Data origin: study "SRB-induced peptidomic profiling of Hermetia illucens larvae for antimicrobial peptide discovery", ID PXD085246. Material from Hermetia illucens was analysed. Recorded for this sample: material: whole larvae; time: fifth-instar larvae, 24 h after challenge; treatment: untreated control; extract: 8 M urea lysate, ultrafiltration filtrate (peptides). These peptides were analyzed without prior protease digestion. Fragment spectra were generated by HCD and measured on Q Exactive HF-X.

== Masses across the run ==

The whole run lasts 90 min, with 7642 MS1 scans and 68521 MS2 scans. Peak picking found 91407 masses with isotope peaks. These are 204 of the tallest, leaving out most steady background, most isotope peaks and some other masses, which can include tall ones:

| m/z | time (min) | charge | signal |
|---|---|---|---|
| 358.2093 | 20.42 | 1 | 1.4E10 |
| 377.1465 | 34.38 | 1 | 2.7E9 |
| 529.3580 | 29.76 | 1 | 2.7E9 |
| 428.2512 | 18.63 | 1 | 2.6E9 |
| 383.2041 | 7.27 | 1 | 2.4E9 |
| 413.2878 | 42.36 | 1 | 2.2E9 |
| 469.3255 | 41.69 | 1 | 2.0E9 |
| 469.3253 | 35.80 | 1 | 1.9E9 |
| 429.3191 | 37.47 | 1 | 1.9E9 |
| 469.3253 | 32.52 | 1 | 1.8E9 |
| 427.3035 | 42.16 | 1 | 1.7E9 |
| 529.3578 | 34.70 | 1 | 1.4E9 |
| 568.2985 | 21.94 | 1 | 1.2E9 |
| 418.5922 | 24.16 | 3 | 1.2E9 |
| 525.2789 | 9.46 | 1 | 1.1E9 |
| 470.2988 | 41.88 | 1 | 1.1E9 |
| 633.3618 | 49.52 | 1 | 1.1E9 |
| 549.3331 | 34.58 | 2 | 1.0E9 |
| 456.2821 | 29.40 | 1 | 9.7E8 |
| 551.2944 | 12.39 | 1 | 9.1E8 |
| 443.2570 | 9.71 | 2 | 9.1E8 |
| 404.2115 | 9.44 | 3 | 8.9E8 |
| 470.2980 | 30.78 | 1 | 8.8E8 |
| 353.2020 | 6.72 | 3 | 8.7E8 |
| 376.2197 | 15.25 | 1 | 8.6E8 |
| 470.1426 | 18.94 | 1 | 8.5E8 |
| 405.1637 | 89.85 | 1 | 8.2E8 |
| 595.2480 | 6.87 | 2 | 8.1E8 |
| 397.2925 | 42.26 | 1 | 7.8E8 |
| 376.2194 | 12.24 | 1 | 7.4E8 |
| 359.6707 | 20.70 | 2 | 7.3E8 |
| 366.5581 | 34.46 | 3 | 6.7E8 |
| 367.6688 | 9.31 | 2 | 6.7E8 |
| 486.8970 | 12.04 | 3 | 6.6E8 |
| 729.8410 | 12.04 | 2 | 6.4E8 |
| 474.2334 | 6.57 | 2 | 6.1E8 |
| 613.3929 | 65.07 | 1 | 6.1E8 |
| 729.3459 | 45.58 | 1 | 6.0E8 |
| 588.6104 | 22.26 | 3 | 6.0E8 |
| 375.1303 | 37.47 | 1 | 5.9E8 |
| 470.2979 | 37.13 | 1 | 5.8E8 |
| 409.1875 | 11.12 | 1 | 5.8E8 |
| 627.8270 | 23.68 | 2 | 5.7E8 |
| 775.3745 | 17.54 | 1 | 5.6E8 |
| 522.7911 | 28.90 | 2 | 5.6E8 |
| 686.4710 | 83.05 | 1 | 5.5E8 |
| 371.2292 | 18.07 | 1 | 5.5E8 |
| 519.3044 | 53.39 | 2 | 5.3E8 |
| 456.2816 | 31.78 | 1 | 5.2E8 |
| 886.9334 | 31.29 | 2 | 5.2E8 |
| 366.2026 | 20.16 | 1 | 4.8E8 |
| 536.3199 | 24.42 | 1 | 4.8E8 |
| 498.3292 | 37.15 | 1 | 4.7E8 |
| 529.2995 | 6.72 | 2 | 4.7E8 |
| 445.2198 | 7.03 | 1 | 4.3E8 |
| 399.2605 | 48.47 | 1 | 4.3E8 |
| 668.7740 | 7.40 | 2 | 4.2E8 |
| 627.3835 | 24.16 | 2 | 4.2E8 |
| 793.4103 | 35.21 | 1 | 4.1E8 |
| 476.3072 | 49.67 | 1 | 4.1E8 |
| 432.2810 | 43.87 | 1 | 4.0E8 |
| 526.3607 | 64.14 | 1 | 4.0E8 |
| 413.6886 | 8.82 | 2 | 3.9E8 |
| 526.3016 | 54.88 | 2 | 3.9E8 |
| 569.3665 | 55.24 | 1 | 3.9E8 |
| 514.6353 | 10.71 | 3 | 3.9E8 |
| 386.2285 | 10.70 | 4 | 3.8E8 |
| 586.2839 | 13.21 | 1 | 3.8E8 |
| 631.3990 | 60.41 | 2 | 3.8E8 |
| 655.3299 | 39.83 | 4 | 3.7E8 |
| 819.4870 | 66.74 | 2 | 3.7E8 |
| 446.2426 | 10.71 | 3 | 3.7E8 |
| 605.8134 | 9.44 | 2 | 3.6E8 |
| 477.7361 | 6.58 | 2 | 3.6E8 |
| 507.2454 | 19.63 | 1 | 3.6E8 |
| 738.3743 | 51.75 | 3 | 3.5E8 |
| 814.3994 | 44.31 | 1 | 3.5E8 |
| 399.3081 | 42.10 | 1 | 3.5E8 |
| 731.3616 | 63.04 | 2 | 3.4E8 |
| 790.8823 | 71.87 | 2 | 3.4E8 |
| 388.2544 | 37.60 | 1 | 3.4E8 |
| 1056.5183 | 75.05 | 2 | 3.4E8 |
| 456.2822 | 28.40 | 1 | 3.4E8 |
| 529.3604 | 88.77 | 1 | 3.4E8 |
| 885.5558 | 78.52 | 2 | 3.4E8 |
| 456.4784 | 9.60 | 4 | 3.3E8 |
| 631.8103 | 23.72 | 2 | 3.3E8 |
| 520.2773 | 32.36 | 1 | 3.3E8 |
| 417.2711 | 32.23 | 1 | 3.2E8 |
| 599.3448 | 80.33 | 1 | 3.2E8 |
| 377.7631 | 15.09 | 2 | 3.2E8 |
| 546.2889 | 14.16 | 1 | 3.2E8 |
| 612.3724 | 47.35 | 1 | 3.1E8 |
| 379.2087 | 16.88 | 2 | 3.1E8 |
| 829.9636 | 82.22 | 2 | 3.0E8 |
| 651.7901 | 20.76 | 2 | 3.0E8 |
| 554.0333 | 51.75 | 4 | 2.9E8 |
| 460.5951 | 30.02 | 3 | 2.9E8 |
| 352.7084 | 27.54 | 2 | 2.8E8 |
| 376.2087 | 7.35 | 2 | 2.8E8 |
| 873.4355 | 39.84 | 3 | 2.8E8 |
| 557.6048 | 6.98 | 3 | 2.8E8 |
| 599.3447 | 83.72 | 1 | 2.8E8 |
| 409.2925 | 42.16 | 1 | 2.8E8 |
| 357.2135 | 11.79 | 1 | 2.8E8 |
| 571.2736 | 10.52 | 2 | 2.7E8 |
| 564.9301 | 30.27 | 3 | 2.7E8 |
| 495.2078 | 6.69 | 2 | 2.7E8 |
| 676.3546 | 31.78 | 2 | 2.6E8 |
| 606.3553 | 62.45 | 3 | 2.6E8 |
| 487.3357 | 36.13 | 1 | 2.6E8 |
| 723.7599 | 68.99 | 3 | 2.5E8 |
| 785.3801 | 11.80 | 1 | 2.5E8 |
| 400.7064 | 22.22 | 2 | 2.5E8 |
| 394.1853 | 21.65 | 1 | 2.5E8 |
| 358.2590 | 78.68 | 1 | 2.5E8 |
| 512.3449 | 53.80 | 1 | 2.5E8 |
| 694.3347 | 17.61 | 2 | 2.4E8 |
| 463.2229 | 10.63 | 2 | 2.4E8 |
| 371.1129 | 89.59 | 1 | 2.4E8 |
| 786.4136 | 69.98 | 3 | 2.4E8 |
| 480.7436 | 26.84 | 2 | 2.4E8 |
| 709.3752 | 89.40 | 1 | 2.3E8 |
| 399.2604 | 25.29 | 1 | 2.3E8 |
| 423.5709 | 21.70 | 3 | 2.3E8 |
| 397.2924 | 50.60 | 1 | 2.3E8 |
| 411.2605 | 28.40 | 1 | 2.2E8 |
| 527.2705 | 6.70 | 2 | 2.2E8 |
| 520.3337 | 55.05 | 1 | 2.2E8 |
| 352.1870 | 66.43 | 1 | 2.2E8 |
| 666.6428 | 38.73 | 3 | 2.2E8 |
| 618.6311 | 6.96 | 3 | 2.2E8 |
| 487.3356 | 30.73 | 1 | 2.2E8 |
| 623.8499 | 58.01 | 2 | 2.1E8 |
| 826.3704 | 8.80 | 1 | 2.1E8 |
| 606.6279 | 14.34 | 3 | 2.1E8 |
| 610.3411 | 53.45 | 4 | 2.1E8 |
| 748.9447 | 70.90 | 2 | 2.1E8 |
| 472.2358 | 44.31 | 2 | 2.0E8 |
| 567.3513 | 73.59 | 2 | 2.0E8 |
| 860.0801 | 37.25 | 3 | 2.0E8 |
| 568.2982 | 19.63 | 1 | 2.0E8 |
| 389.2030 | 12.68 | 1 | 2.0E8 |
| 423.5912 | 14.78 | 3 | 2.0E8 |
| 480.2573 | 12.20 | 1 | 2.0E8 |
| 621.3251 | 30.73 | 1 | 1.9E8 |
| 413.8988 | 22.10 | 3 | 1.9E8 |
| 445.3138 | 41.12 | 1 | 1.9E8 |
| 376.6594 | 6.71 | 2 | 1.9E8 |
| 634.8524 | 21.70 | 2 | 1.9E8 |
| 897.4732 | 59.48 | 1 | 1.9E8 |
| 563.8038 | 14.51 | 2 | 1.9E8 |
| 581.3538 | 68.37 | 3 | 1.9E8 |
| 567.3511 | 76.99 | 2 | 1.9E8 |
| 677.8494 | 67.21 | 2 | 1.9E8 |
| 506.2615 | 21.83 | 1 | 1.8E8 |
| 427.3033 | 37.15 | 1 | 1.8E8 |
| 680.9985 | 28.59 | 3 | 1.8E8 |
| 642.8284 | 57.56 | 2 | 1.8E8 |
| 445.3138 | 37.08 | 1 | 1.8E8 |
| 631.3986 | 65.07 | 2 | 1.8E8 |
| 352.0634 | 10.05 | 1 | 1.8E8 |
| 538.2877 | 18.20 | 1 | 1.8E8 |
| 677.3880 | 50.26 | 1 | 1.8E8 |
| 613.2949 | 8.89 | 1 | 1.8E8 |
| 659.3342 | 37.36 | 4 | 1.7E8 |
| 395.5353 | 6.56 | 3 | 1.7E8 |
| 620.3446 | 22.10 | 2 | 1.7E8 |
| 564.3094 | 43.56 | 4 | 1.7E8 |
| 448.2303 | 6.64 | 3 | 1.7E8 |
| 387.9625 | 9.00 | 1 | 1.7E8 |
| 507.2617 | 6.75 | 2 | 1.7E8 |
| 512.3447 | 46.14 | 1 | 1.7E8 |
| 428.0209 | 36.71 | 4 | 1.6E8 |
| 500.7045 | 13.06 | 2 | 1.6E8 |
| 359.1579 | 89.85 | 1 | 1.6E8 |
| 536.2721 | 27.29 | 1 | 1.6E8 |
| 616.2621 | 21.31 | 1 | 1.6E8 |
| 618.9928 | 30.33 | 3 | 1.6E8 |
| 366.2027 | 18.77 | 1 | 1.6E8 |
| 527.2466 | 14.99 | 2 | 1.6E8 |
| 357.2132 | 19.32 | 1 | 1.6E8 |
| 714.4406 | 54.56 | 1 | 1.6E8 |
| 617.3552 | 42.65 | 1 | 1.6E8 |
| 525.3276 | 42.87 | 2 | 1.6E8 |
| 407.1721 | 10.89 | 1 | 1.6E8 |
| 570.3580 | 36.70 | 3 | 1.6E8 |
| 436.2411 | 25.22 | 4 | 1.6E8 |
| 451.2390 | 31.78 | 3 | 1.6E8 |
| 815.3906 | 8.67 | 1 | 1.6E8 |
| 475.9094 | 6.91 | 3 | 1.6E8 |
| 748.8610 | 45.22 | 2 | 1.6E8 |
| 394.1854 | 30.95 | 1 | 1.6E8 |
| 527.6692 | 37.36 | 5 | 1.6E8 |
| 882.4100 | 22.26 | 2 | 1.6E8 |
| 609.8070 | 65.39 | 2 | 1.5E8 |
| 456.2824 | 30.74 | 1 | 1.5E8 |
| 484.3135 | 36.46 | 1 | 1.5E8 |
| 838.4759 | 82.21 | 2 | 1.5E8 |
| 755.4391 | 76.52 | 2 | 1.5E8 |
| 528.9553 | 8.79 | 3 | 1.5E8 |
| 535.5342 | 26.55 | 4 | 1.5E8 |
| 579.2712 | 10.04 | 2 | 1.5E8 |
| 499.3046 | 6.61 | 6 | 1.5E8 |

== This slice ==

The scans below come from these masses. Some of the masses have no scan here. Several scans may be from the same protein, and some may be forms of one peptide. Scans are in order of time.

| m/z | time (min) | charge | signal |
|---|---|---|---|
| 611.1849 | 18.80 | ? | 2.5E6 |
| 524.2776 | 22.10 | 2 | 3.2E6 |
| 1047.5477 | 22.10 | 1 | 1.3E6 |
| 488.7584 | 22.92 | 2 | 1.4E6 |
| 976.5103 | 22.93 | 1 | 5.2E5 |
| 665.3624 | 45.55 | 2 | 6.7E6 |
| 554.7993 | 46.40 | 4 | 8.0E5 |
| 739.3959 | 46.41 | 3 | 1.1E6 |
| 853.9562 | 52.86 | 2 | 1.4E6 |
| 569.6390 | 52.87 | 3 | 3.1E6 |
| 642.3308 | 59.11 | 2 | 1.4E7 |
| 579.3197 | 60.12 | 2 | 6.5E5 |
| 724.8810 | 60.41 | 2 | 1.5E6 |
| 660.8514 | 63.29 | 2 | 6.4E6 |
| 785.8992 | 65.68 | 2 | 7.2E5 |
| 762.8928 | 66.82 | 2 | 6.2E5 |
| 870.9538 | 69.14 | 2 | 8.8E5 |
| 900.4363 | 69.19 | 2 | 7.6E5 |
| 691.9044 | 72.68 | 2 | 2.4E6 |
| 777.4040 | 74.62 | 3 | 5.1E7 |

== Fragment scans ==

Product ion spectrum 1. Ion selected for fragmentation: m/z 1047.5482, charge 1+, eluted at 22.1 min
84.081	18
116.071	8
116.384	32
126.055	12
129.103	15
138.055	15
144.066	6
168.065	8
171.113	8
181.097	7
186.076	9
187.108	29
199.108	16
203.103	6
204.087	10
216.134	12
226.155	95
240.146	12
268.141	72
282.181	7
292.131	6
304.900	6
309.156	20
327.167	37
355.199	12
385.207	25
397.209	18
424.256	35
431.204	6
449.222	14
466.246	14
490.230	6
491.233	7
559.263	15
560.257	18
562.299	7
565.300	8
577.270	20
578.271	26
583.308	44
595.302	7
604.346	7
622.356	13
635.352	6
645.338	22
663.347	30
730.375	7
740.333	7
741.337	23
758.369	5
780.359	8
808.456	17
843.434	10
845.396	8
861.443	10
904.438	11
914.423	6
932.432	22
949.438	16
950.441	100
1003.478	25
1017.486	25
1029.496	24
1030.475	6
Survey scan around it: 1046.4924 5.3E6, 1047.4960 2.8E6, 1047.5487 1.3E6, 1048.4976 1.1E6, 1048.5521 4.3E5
Ions assigned:
immonium K-NH3	84.08
y2	187.11
a3	309.16
y4	385.21
b5	562.30
y6-H2O	565.30
y6	583.31
a6	635.35
b6-H2O	645.34
b6	663.35
y8	808.46
b8-H2O	843.43
b8	861.44
What it could be:
* [Gln->pyro-Glu]-QQPKPTPTPA, probability 99%
From: Chitin-binding type-2 domain-containing protein (HERILL_LOCUS8977, A0A7R8UT73)

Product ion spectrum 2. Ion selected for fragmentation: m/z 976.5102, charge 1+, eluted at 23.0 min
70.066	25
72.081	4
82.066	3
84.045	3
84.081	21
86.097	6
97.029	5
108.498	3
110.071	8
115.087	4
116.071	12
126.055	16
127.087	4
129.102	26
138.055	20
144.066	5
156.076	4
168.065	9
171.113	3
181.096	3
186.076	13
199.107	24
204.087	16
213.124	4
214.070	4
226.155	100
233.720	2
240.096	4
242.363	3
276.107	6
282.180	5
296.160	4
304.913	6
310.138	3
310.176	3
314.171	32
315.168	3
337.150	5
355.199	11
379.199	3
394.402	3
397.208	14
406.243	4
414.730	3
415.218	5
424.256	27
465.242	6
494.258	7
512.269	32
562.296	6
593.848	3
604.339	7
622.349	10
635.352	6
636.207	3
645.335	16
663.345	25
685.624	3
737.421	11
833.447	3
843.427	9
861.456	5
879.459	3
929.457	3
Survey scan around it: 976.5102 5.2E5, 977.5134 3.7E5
Against scan 1, the neutral mass is about 71.04 Da lighter. The peaks in common include scan 1's b5, b6 and b8. Moved by the same mass: scan 1's y2 to 116.07 (y1 here), y4 to 314.17 (y3 here), y6 to 512.27 (y5 here), y8 to 737.42 (y7 here).
Ions assigned:
immonium P	70.07
a1	84.05
immonium K-NH3	84.08
y1	116.07
y2-H2O	199.11
b2	240.10
y3-H2O	296.16
y3	314.17
b3	337.15
y4-H2O	397.21
y4	415.22
int. PKPT	424.26
b4	465.24
y5-H2O	494.26
y5	512.27
b5	562.30
y6-H2O	622.35
a6	635.35
b6-H2O	645.34
b6	663.35
y7	737.42
a8	833.45
b8-H2O	843.43
b8	861.46
What it could be:
* [Gln->pyro-Glu]-QQPKPTPTP, probability 99%
From: Chitin-binding type-2 domain-containing protein (HERILL_LOCUS8977, A0A7R8UT73)

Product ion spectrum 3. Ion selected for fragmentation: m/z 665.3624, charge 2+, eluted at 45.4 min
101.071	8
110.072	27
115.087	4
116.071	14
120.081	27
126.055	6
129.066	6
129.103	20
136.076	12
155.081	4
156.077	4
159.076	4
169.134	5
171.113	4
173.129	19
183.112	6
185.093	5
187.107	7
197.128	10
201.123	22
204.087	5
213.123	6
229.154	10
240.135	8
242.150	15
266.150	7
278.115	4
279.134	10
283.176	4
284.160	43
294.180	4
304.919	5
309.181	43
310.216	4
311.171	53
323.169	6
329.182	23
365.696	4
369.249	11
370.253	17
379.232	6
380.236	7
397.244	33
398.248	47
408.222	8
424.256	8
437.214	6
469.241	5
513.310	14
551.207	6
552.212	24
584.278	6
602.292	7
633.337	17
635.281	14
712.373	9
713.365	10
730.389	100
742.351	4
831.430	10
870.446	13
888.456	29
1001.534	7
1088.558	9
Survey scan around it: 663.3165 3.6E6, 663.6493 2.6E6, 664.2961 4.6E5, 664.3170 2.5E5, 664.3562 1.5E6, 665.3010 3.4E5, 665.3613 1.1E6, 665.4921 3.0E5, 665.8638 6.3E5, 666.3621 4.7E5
Ions assigned:
a2	101.07
immonium F	120.08
b2	129.07
y1-H2O	129.10
b3	242.15
y2	294.18
b4-H2O	311.17
int. PPQ	323.17
b4	329.18
y6++	365.70
y3	408.22
b5-H2O	424.26
int. PPQN	437.21
int. PPQNF	584.28
y5	633.34
y6-NH3	713.37
y6	730.39
y7	831.43
y8-H2O	870.45
y8	888.46
y9	1001.53
y10	1088.56
What it could be:
* GAISIGTPPQNFK, probability 99%
From: Peptidase A1 domain-containing protein (HERILL_LOCUS15311, A0A7R8Z0U6)

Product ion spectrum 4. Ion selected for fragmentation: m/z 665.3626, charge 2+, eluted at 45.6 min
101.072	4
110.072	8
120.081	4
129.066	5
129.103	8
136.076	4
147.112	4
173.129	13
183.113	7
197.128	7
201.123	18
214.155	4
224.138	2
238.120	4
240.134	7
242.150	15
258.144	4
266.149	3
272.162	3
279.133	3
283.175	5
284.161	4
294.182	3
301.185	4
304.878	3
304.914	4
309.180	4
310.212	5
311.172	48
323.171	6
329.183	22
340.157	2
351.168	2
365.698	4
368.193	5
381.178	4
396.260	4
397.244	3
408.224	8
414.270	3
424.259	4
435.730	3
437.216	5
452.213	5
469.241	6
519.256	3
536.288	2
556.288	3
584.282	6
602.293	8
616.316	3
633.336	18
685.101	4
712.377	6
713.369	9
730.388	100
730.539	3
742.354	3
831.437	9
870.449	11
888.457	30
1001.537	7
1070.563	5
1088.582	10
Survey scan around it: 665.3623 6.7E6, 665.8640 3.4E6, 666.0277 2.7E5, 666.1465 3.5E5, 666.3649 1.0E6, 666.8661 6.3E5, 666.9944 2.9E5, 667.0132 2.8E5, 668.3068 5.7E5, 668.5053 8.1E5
The same precursor as scan 3 and at about the same time. Shared peaks include that scan's y3, y5, y6, y6++, y7, y8, y9 and y10.
Ions assigned:
a2	101.07
immonium F	120.08
b2	129.07
y1-H2O	129.10
y1	147.11
int. IS-CO	173.13
int. IS-H2O	183.11
int. IS	201.12
a3	214.16
b3-H2O	224.14
int. SIG-H2O	240.13
b3	242.15
int. SIG	258.14
int. AIS	272.16
y2	294.18
a4	301.19
b4-H2O	311.17
int. PPQ	323.17
b4	329.18
y6++	365.70
y3	408.22
b5-H2O	424.26
y8-H2O++	435.73
int. PPQN	437.22
y4-NH3	519.26
y4	536.29
int. PPQNF	584.28
y5	633.34
y6-NH3	713.37
y6	730.39
y7	831.44
y8-H2O	870.45
y8	888.46
y9	1001.54
y10-H2O	1070.56
y10	1088.58
What it could be:
* GAISIGTPPQNFK, probability 99%
From: Peptidase A1 domain-containing protein (HERILL_LOCUS15311, A0A7R8Z0U6)

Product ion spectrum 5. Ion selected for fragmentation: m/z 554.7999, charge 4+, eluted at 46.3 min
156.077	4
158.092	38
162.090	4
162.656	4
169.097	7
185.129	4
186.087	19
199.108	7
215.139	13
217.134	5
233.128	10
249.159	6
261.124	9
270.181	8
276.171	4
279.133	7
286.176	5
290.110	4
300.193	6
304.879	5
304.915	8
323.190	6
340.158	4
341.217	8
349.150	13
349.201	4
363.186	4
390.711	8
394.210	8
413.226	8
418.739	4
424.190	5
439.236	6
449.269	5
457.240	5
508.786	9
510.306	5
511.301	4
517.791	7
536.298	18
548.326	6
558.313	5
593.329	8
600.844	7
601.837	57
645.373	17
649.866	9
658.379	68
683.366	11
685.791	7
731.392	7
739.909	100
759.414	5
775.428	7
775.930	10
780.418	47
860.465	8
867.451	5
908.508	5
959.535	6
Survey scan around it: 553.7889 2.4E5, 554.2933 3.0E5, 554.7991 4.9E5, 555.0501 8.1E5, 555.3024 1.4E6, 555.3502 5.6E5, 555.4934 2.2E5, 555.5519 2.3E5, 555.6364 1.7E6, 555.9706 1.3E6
Ions assigned:
y6++	390.71
b3	413.23
b7++	418.74
y3	449.27
b9-H2O++	508.79
b9++	517.79
y4	536.30
b11-NH3++	593.33
b11++	601.84
y5	683.37
y6	780.42
y7	867.45
What it could be:
* RQQPKPTPTPAFSPFSQFR-[Amidated], probability 99%
From: Chitin-binding type-2 domain-containing protein (HERILL_LOCUS8977, A0A7R8UT73)

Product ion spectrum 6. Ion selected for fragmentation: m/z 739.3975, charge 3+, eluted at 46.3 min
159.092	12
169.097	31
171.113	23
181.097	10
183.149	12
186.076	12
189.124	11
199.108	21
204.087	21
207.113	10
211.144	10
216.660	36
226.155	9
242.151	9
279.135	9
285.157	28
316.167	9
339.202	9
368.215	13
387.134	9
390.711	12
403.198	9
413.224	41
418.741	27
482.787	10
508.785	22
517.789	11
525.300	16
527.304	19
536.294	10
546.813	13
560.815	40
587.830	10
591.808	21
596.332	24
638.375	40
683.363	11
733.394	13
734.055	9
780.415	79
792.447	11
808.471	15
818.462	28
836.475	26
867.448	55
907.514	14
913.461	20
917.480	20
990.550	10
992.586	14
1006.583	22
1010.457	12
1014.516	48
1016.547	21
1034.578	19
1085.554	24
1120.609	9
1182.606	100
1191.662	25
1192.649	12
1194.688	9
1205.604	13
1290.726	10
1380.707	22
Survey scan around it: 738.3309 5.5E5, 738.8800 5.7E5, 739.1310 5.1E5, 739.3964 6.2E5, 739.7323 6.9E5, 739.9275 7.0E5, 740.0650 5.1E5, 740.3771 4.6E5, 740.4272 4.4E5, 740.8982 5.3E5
Same neutral mass as scan 5, at another charge and at about the same time. The peaks in common include scan 5's b3, b7++, b9++, y4, y5, y6, y6++ and y7.
Ions assigned:
int. PA	169.10
int. PT-CO	171.11
int. PT-H2O	181.10
int. PT	199.11
b3++	207.11
int. PK	226.16
int. PAF	316.17
b6++	368.22
y6++	390.71
int. PAFS	403.20
b3	413.22
b7++	418.74
b9-H2O++	508.79
b9++	517.79
y4	536.29
y10++	591.81
b5	638.38
y5	683.36
precursor-H2O+++	733.39
y6	780.42
b7-H2O	818.46
b7	836.48
y7	867.45
a9	1006.58
y8	1014.52
b9	1034.58
y9	1085.55
y10	1182.61
y12	1380.71
What it could be:
* RQQPKPTPTPAFSPFSQFR-[Amidated], probability 99%
From: Chitin-binding type-2 domain-containing protein (HERILL_LOCUS8977, A0A7R8UT73)

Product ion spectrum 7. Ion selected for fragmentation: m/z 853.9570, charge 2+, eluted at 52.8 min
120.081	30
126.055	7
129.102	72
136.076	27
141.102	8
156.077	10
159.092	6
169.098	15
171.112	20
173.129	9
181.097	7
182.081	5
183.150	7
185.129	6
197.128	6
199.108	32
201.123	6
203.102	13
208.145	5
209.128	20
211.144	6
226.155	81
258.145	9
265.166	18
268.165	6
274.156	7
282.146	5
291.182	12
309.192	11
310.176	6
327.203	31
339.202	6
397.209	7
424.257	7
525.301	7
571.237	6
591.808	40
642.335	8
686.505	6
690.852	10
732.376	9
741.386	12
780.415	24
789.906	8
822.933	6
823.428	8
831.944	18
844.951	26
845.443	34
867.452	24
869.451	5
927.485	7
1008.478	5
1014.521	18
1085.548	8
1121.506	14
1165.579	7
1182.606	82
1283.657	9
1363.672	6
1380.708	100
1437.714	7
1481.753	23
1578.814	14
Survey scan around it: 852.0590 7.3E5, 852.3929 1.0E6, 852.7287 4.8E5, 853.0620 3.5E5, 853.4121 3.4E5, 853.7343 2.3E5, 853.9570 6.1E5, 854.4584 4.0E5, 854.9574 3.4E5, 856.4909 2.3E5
Against scan 6, this peptide measures about 509.27 Da lighter. Shared peaks include that scan's y6, y7, y8, y9, y10, y10++ and y12. Moved by the same mass: scan 6's b7 to 327.20 (b3 here), b9 to 525.30 (b5 here).
Ions assigned:
immonium F	120.08
int. PA-CO	141.10
int. PA	169.10
int. PT-CO	171.11
int. PT-H2O	181.10
int. PT	199.11
b2-H2O	208.15
b2-NH3	209.13
b2	226.16
b3-H2O	309.19
b3-NH3	310.18
b3	327.20
int. PTPT	397.21
b4	424.26
b5	525.30
y10++	591.81
y11++	642.34
y12++	690.85
y13-H2O++	732.38
y13++	741.39
y6	780.42
y14++	789.91
b8-NH3	823.43
precursor-H2O++	844.95
precursor-NH3++	845.44
y7	867.45
b9	927.49
y8	1014.52
y9	1085.55
y10-NH3	1165.58
y10	1182.61
y11	1283.66
y12-NH3	1363.67
y12	1380.71
y13	1481.75
y14	1578.81
What it could be:
* KPTPTPAFSPFSQFR-[Amidated], probability 99%
From: Chitin-binding type-2 domain-containing protein (HERILL_LOCUS8977, A0A7R8UT73)

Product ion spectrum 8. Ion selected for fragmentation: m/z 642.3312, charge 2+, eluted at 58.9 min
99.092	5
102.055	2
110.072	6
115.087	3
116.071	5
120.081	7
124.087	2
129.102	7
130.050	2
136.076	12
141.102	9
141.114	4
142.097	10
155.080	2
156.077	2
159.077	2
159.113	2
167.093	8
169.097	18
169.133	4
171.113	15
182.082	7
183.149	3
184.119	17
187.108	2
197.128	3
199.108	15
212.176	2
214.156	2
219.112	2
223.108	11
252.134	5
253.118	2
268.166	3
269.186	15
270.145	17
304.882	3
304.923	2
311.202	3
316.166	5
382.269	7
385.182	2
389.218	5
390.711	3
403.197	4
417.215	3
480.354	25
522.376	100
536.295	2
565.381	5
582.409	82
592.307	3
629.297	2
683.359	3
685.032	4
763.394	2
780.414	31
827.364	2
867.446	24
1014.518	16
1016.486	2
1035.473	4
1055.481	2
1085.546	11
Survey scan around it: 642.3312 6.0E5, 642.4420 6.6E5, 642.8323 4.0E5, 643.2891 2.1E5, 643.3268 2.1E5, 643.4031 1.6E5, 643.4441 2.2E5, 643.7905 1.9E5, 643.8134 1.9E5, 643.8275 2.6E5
Against scan 7, the neutral mass is about 423.25 Da lighter. Shared peaks include scan 7's y6, y7, y8 and y9.
Ions assigned:
immonium F	120.08
a2	171.11
b2	199.11
b3-H2O	252.13
b3	270.15
int. PAF	316.17
a4	389.22
y6++	390.71
int. PAFS	403.20
b4	417.22
y4	536.30
y5	683.36
y6-NH3	763.39
y6	780.41
y7	867.45
y8	1014.52
y9	1085.55
What it could be:
* TPAFSPFSQFR-[Amidated], probability 99%
From: Chitin-binding type-2 domain-containing protein (HERILL_LOCUS8977, A0A7R8UT73)

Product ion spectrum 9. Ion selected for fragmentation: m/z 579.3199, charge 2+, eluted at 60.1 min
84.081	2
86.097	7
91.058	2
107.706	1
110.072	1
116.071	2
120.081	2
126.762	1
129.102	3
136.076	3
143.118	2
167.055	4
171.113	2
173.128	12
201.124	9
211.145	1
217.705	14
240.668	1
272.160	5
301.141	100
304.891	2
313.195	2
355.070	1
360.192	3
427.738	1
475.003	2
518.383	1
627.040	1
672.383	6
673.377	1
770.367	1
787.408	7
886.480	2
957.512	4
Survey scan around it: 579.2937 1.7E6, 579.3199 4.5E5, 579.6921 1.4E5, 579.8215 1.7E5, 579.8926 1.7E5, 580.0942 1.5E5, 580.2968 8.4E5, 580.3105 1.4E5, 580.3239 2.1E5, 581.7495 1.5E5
Ions assigned:
immonium L/I	86.10
immonium F	120.08
a2	173.13
b2	201.12
b3	272.16
y3	360.19
y6	672.38
y7	787.41
y8	886.48
y9	957.51
What it could be:
* SIAVDGVRPPF, probability 95%
From: Peptidase A1 domain-containing protein (HERILL_LOCUS15311, A0A7R8Z0U6)

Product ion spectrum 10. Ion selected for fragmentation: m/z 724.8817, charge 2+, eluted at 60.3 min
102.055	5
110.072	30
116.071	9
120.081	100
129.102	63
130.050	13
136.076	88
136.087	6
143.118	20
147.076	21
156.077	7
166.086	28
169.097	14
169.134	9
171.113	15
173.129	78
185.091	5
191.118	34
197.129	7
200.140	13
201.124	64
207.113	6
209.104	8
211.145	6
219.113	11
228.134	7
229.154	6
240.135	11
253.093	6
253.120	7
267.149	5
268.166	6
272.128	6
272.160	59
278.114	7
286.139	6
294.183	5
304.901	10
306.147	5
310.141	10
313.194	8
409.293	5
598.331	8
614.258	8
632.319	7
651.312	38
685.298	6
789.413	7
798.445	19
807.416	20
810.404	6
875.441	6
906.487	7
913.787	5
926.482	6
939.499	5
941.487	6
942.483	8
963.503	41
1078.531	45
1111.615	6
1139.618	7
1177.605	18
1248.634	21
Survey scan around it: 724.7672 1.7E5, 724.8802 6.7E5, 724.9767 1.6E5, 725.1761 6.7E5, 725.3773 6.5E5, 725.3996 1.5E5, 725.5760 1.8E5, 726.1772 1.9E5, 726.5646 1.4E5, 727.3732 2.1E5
Relative to scan 9, this peptide measures about 291.12 Da heavier. Shared peaks include that scan's b2 and b3. Shifted by that mass: that scan's y3 to 651.31 (y5 here), y6 to 963.50 (y8 here), y7 to 1078.53 (y9 here), y8 to 1177.61 (y10 here), y9 to 1248.63 (y11 here).
Ions assigned:
immonium F	120.08
y1-NH3	130.05
immonium Y	136.08
int. AV-CO	143.12
y1	147.08
int. AV	171.11
a2	173.13
b2	201.12
b3	272.16
int. AVD	286.14
y2	310.14
y5	651.31
b8	798.45
y6	807.42
y7	906.49
y8	963.50
y9	1078.53
b11	1139.62
y10	1177.61
y11	1248.63
What it could be:
* SIAVDGVRPPFYQ, probability 99%
From: Peptidase A1 domain-containing protein (HERILL_LOCUS15311, A0A7R8Z0U6)

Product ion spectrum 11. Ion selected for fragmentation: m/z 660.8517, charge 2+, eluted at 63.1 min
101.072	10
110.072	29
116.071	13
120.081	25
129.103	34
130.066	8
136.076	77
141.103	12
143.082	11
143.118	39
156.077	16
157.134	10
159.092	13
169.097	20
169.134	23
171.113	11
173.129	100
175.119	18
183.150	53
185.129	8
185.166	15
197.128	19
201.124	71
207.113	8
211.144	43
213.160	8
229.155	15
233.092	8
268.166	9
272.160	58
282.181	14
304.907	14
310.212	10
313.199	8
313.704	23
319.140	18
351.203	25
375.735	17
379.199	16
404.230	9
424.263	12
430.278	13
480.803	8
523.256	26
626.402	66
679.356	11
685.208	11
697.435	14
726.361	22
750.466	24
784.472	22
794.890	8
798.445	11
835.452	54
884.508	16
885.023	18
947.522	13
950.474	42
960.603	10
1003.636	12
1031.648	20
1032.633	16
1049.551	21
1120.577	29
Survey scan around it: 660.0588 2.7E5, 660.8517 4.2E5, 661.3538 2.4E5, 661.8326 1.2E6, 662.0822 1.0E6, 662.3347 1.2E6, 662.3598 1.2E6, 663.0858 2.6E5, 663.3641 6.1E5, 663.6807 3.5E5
Against scan 10, this peptide measures about 128.06 Da lighter. Recurring here: scan 10's b2, b3 and b8. Shifted by that mass: scan 10's y5 to 523.26 (y4 here), y6 to 679.36 (y5 here), y8 to 835.45 (y7 here), y9 to 950.47 (y8 here), y10 to 1049.55 (y9 here).
Ions assigned:
immonium F	120.08
immonium Y	136.08
a2	173.13
b2	201.12
b3	272.16
int. GVR	313.20
y4	523.26
y5	679.36
b8	798.45
y7	835.45
y8	950.47
y9	1049.55
y10	1120.58
What it could be:
* SIAVDGVRPPFY, probability 98%
From: Peptidase A1 domain-containing protein (HERILL_LOCUS15311, A0A7R8Z0U6)

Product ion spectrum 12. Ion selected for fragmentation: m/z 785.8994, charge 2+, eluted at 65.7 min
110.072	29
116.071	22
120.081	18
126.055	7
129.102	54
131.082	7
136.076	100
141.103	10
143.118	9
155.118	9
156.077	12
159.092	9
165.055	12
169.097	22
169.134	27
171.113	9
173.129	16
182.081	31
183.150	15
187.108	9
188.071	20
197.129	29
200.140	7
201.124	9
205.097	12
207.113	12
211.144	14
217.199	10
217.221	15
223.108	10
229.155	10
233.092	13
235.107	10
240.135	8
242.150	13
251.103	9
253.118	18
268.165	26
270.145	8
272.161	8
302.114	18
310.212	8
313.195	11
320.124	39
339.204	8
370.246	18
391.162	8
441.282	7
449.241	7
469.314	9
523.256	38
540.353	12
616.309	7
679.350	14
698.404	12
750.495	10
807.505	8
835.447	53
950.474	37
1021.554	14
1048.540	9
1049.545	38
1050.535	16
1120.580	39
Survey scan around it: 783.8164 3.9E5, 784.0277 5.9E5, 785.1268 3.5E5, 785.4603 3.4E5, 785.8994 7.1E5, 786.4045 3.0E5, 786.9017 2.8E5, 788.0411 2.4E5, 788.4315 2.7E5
Against scan 11, the neutral mass is about 250.10 Da heavier. Shared peaks include scan 11's y4, y7, y8, y9 and y10. Shifted by that mass: that scan's b8 to 1048.54 (b10 here).
Ions assigned:
immonium F	120.08
immonium Y	136.08
y1	182.08
a2	223.11
b2-H2O	233.09
b2	251.10
int. SIA	272.16
b3-H2O	320.12
y4	523.26
y7	835.45
y8	950.47
b10	1048.54
y9	1049.55
y10	1120.58
What it could be:
* YSSIAVDGVRPPFY, probability 99%
From: Peptidase A1 domain-containing protein (HERILL_LOCUS15311, A0A7R8Z0U6)

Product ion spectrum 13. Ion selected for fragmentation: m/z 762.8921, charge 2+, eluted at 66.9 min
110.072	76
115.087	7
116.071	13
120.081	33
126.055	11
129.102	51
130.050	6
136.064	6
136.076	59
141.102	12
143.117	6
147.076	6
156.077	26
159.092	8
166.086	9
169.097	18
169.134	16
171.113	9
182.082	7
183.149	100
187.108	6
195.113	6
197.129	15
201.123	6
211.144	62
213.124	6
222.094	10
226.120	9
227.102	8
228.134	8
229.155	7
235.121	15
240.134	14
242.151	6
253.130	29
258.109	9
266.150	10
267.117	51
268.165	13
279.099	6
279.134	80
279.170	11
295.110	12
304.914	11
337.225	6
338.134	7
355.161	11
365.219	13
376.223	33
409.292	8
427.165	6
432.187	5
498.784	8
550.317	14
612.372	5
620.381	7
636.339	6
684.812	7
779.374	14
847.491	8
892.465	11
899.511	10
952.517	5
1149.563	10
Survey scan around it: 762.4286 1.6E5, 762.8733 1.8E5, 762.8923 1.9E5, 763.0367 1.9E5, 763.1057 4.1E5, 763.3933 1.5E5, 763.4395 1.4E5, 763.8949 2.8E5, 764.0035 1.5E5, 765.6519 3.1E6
Ions assigned:
immonium F	120.08
immonium Y	136.08
y1	166.09
a2	267.12
y2	279.17
b2	295.11
int. QEP	355.16
y3	376.22
b6	779.37
b7	892.47
b9	1149.56
What it could be:
* MYDQKLIQEPIF, probability 99%
From: Peptidase A1 domain-containing protein (HERILL_LOCUS15311, A0A7R8Z0U6)

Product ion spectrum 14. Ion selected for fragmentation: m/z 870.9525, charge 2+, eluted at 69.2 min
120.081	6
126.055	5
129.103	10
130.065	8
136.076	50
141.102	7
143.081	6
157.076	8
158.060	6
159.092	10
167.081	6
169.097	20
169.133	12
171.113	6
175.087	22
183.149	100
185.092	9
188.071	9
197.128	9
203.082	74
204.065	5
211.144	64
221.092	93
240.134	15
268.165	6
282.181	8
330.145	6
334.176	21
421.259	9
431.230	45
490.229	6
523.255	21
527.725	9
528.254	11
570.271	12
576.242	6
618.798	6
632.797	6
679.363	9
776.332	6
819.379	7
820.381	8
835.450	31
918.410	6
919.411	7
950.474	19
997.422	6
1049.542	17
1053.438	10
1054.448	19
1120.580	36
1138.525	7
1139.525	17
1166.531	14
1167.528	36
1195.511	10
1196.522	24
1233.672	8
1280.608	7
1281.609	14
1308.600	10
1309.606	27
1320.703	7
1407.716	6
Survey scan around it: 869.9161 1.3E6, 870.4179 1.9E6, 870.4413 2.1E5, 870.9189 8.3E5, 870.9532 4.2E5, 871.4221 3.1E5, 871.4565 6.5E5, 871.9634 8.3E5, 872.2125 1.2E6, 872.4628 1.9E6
Compared with scan 12, the neutral mass is about 170.11 Da heavier. Shared peaks include scan 12's y4, y7, y8, y9 and y10.
Ions assigned:
immonium F	120.08
immonium Y	136.08
b2	171.11
b3	334.18
b5-H2O	490.23
y4	523.26
y5	679.36
y7	835.45
y8	950.47
y9	1049.54
y10	1120.58
y11	1233.67
y12	1320.70
y13	1407.72
What it could be:
* LGYSSIAVDGVRPPFY, probability 99%
From: Peptidase A1 domain-containing protein (HERILL_LOCUS15311, A0A7R8Z0U6)

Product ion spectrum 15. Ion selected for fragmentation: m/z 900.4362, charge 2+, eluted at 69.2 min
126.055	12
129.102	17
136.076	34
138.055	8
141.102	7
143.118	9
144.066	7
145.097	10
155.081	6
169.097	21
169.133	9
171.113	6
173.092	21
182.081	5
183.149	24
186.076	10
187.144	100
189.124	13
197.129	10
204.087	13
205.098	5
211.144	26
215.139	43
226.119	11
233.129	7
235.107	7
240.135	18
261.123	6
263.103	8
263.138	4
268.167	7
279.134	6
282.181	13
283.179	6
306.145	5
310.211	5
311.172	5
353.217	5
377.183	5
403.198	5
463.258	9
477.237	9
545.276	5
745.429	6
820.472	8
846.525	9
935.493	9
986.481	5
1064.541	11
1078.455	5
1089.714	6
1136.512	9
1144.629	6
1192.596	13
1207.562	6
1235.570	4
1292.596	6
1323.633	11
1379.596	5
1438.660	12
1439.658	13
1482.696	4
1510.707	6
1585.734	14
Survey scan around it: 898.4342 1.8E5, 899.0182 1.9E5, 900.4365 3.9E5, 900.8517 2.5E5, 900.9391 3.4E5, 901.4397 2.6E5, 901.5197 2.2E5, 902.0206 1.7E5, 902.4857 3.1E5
Ions assigned:
y2-H2O	171.11
a2	187.14
y2	189.12
b2-H2O	197.13
b2	215.14
int. GFAT	377.18
b4	477.24
y8	820.47
y9	935.49
y10	1064.54
b9	1136.51
y11	1192.60
b10	1235.57
b11	1292.60
y12	1323.63
y13	1438.66
b12	1439.66
b13	1510.71
y14	1585.73
What it could be:
* TIFDMQEDRVGFATAV, probability 99%
From: Peptidase A1 domain-containing protein (HERILL_LOCUS15311, A0A7R8Z0U6)

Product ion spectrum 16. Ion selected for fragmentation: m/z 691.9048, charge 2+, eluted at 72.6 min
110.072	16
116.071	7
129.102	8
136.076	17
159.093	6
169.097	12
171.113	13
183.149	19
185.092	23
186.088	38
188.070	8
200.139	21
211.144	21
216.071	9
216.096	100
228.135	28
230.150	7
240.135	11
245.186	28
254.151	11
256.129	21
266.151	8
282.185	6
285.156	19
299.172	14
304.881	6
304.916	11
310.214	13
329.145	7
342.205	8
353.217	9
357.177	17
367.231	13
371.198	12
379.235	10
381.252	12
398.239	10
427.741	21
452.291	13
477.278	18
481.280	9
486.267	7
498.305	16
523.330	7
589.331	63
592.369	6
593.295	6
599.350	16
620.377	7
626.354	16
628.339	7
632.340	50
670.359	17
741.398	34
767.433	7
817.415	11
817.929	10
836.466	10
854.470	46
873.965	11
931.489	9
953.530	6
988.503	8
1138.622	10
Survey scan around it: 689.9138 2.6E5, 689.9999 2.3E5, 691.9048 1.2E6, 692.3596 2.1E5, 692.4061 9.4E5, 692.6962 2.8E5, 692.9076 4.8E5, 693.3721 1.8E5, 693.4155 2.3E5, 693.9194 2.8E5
Ions assigned:
b2	185.09
a3	228.14
y2	245.19
b3	256.13
int. VAN	285.16
int. ANL	299.17
y3-NH3	342.21
b4	357.18
b8++	371.20
int. LVAN	398.24
b9++	427.74
b10++	477.28
b13++	626.35
b7	670.36
b9-H2O	836.47
b9	854.47
b12	1138.62
What it could be:
* [Acetyl]-AAATKGQALVANLL, probability 99%
From: ATP synthase subunit (HERILL_LOCUS2344, A0A7R8YNB2)

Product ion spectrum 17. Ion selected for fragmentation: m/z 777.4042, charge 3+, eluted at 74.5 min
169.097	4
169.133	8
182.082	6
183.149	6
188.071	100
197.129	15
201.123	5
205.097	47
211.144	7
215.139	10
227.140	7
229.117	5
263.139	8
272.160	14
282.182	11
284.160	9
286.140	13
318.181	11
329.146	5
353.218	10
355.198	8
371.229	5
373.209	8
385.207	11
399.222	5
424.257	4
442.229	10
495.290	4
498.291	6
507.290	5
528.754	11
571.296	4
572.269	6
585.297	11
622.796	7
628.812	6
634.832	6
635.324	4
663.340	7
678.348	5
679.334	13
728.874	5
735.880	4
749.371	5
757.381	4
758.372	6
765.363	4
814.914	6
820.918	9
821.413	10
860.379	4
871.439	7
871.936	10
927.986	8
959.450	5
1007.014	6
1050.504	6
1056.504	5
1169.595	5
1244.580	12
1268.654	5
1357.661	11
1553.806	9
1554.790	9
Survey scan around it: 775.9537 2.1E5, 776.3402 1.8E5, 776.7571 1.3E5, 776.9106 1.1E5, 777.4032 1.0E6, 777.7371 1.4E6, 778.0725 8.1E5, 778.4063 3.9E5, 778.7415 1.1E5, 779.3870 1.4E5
Ions assigned: none made
What it could be: none found

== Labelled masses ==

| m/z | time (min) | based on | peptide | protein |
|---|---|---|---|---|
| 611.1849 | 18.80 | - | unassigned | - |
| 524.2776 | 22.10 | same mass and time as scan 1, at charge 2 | [Gln->pyro-Glu]-QQPKPTPTPA | Chitin-binding type-2 domain-containing protein (A0A7R8UT73) |
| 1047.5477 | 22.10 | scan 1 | [Gln->pyro-Glu]-QQPKPTPTPA | Chitin-binding type-2 domain-containing protein (A0A7R8UT73) |
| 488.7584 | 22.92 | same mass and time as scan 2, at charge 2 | [Gln->pyro-Glu]-QQPKPTPTP | Chitin-binding type-2 domain-containing protein (A0A7R8UT73) |
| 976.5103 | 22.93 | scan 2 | [Gln->pyro-Glu]-QQPKPTPTP | Chitin-binding type-2 domain-containing protein (A0A7R8UT73) |
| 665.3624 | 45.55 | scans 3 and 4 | GAISIGTPPQNFK | Peptidase A1 domain-containing protein (A0A7R8Z0U6) |
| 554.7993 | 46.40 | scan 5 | RQQPKPTPTPAFSPFSQFR-[Amidated] | Chitin-binding type-2 domain-containing protein (A0A7R8UT73) |
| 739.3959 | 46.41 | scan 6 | RQQPKPTPTPAFSPFSQFR-[Amidated] | Chitin-binding type-2 domain-containing protein (A0A7R8UT73) |
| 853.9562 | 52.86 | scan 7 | KPTPTPAFSPFSQFR-[Amidated] | Chitin-binding type-2 domain-containing protein (A0A7R8UT73) |
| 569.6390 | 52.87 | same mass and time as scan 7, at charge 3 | KPTPTPAFSPFSQFR-[Amidated] | Chitin-binding type-2 domain-containing protein (A0A7R8UT73) |
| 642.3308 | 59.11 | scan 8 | TPAFSPFSQFR-[Amidated] | Chitin-binding type-2 domain-containing protein (A0A7R8UT73) |
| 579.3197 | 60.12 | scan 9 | SIAVDGVRPPF | Peptidase A1 domain-containing protein (A0A7R8Z0U6) |
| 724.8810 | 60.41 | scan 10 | SIAVDGVRPPFYQ | Peptidase A1 domain-containing protein (A0A7R8Z0U6) |
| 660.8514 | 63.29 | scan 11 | SIAVDGVRPPFY | Peptidase A1 domain-containing protein (A0A7R8Z0U6) |
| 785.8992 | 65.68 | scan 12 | YSSIAVDGVRPPFY | Peptidase A1 domain-containing protein (A0A7R8Z0U6) |
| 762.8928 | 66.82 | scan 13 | MYDQKLIQEPIF | Peptidase A1 domain-containing protein (A0A7R8Z0U6) |
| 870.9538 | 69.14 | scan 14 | LGYSSIAVDGVRPPFY | Peptidase A1 domain-containing protein (A0A7R8Z0U6) |
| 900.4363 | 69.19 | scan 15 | TIFDMQEDRVGFATAV | Peptidase A1 domain-containing protein (A0A7R8Z0U6) |
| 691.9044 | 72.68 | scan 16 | [Acetyl]-AAATKGQALVANLL | ATP synthase subunit (A0A7R8YNB2) |
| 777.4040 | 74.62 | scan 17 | unassigned | - |

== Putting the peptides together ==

- Scans 1, 2, 5, 6, 7 and 8: 5 peptides of Chitin-binding type-2 domain-containing protein (HERILL_LOCUS8977, A0A7R8UT73). These scans cover residues 243-261 of its 489 residues.
- Scans 3, 4, 9, 10, 11, 12, 13, 14 and 15: 8 peptides of Peptidase A1 domain-containing protein (HERILL_LOCUS15311, A0A7R8Z0U6). These scans cover residues 69-81, 178-206 and 371-386 of its 386 residues.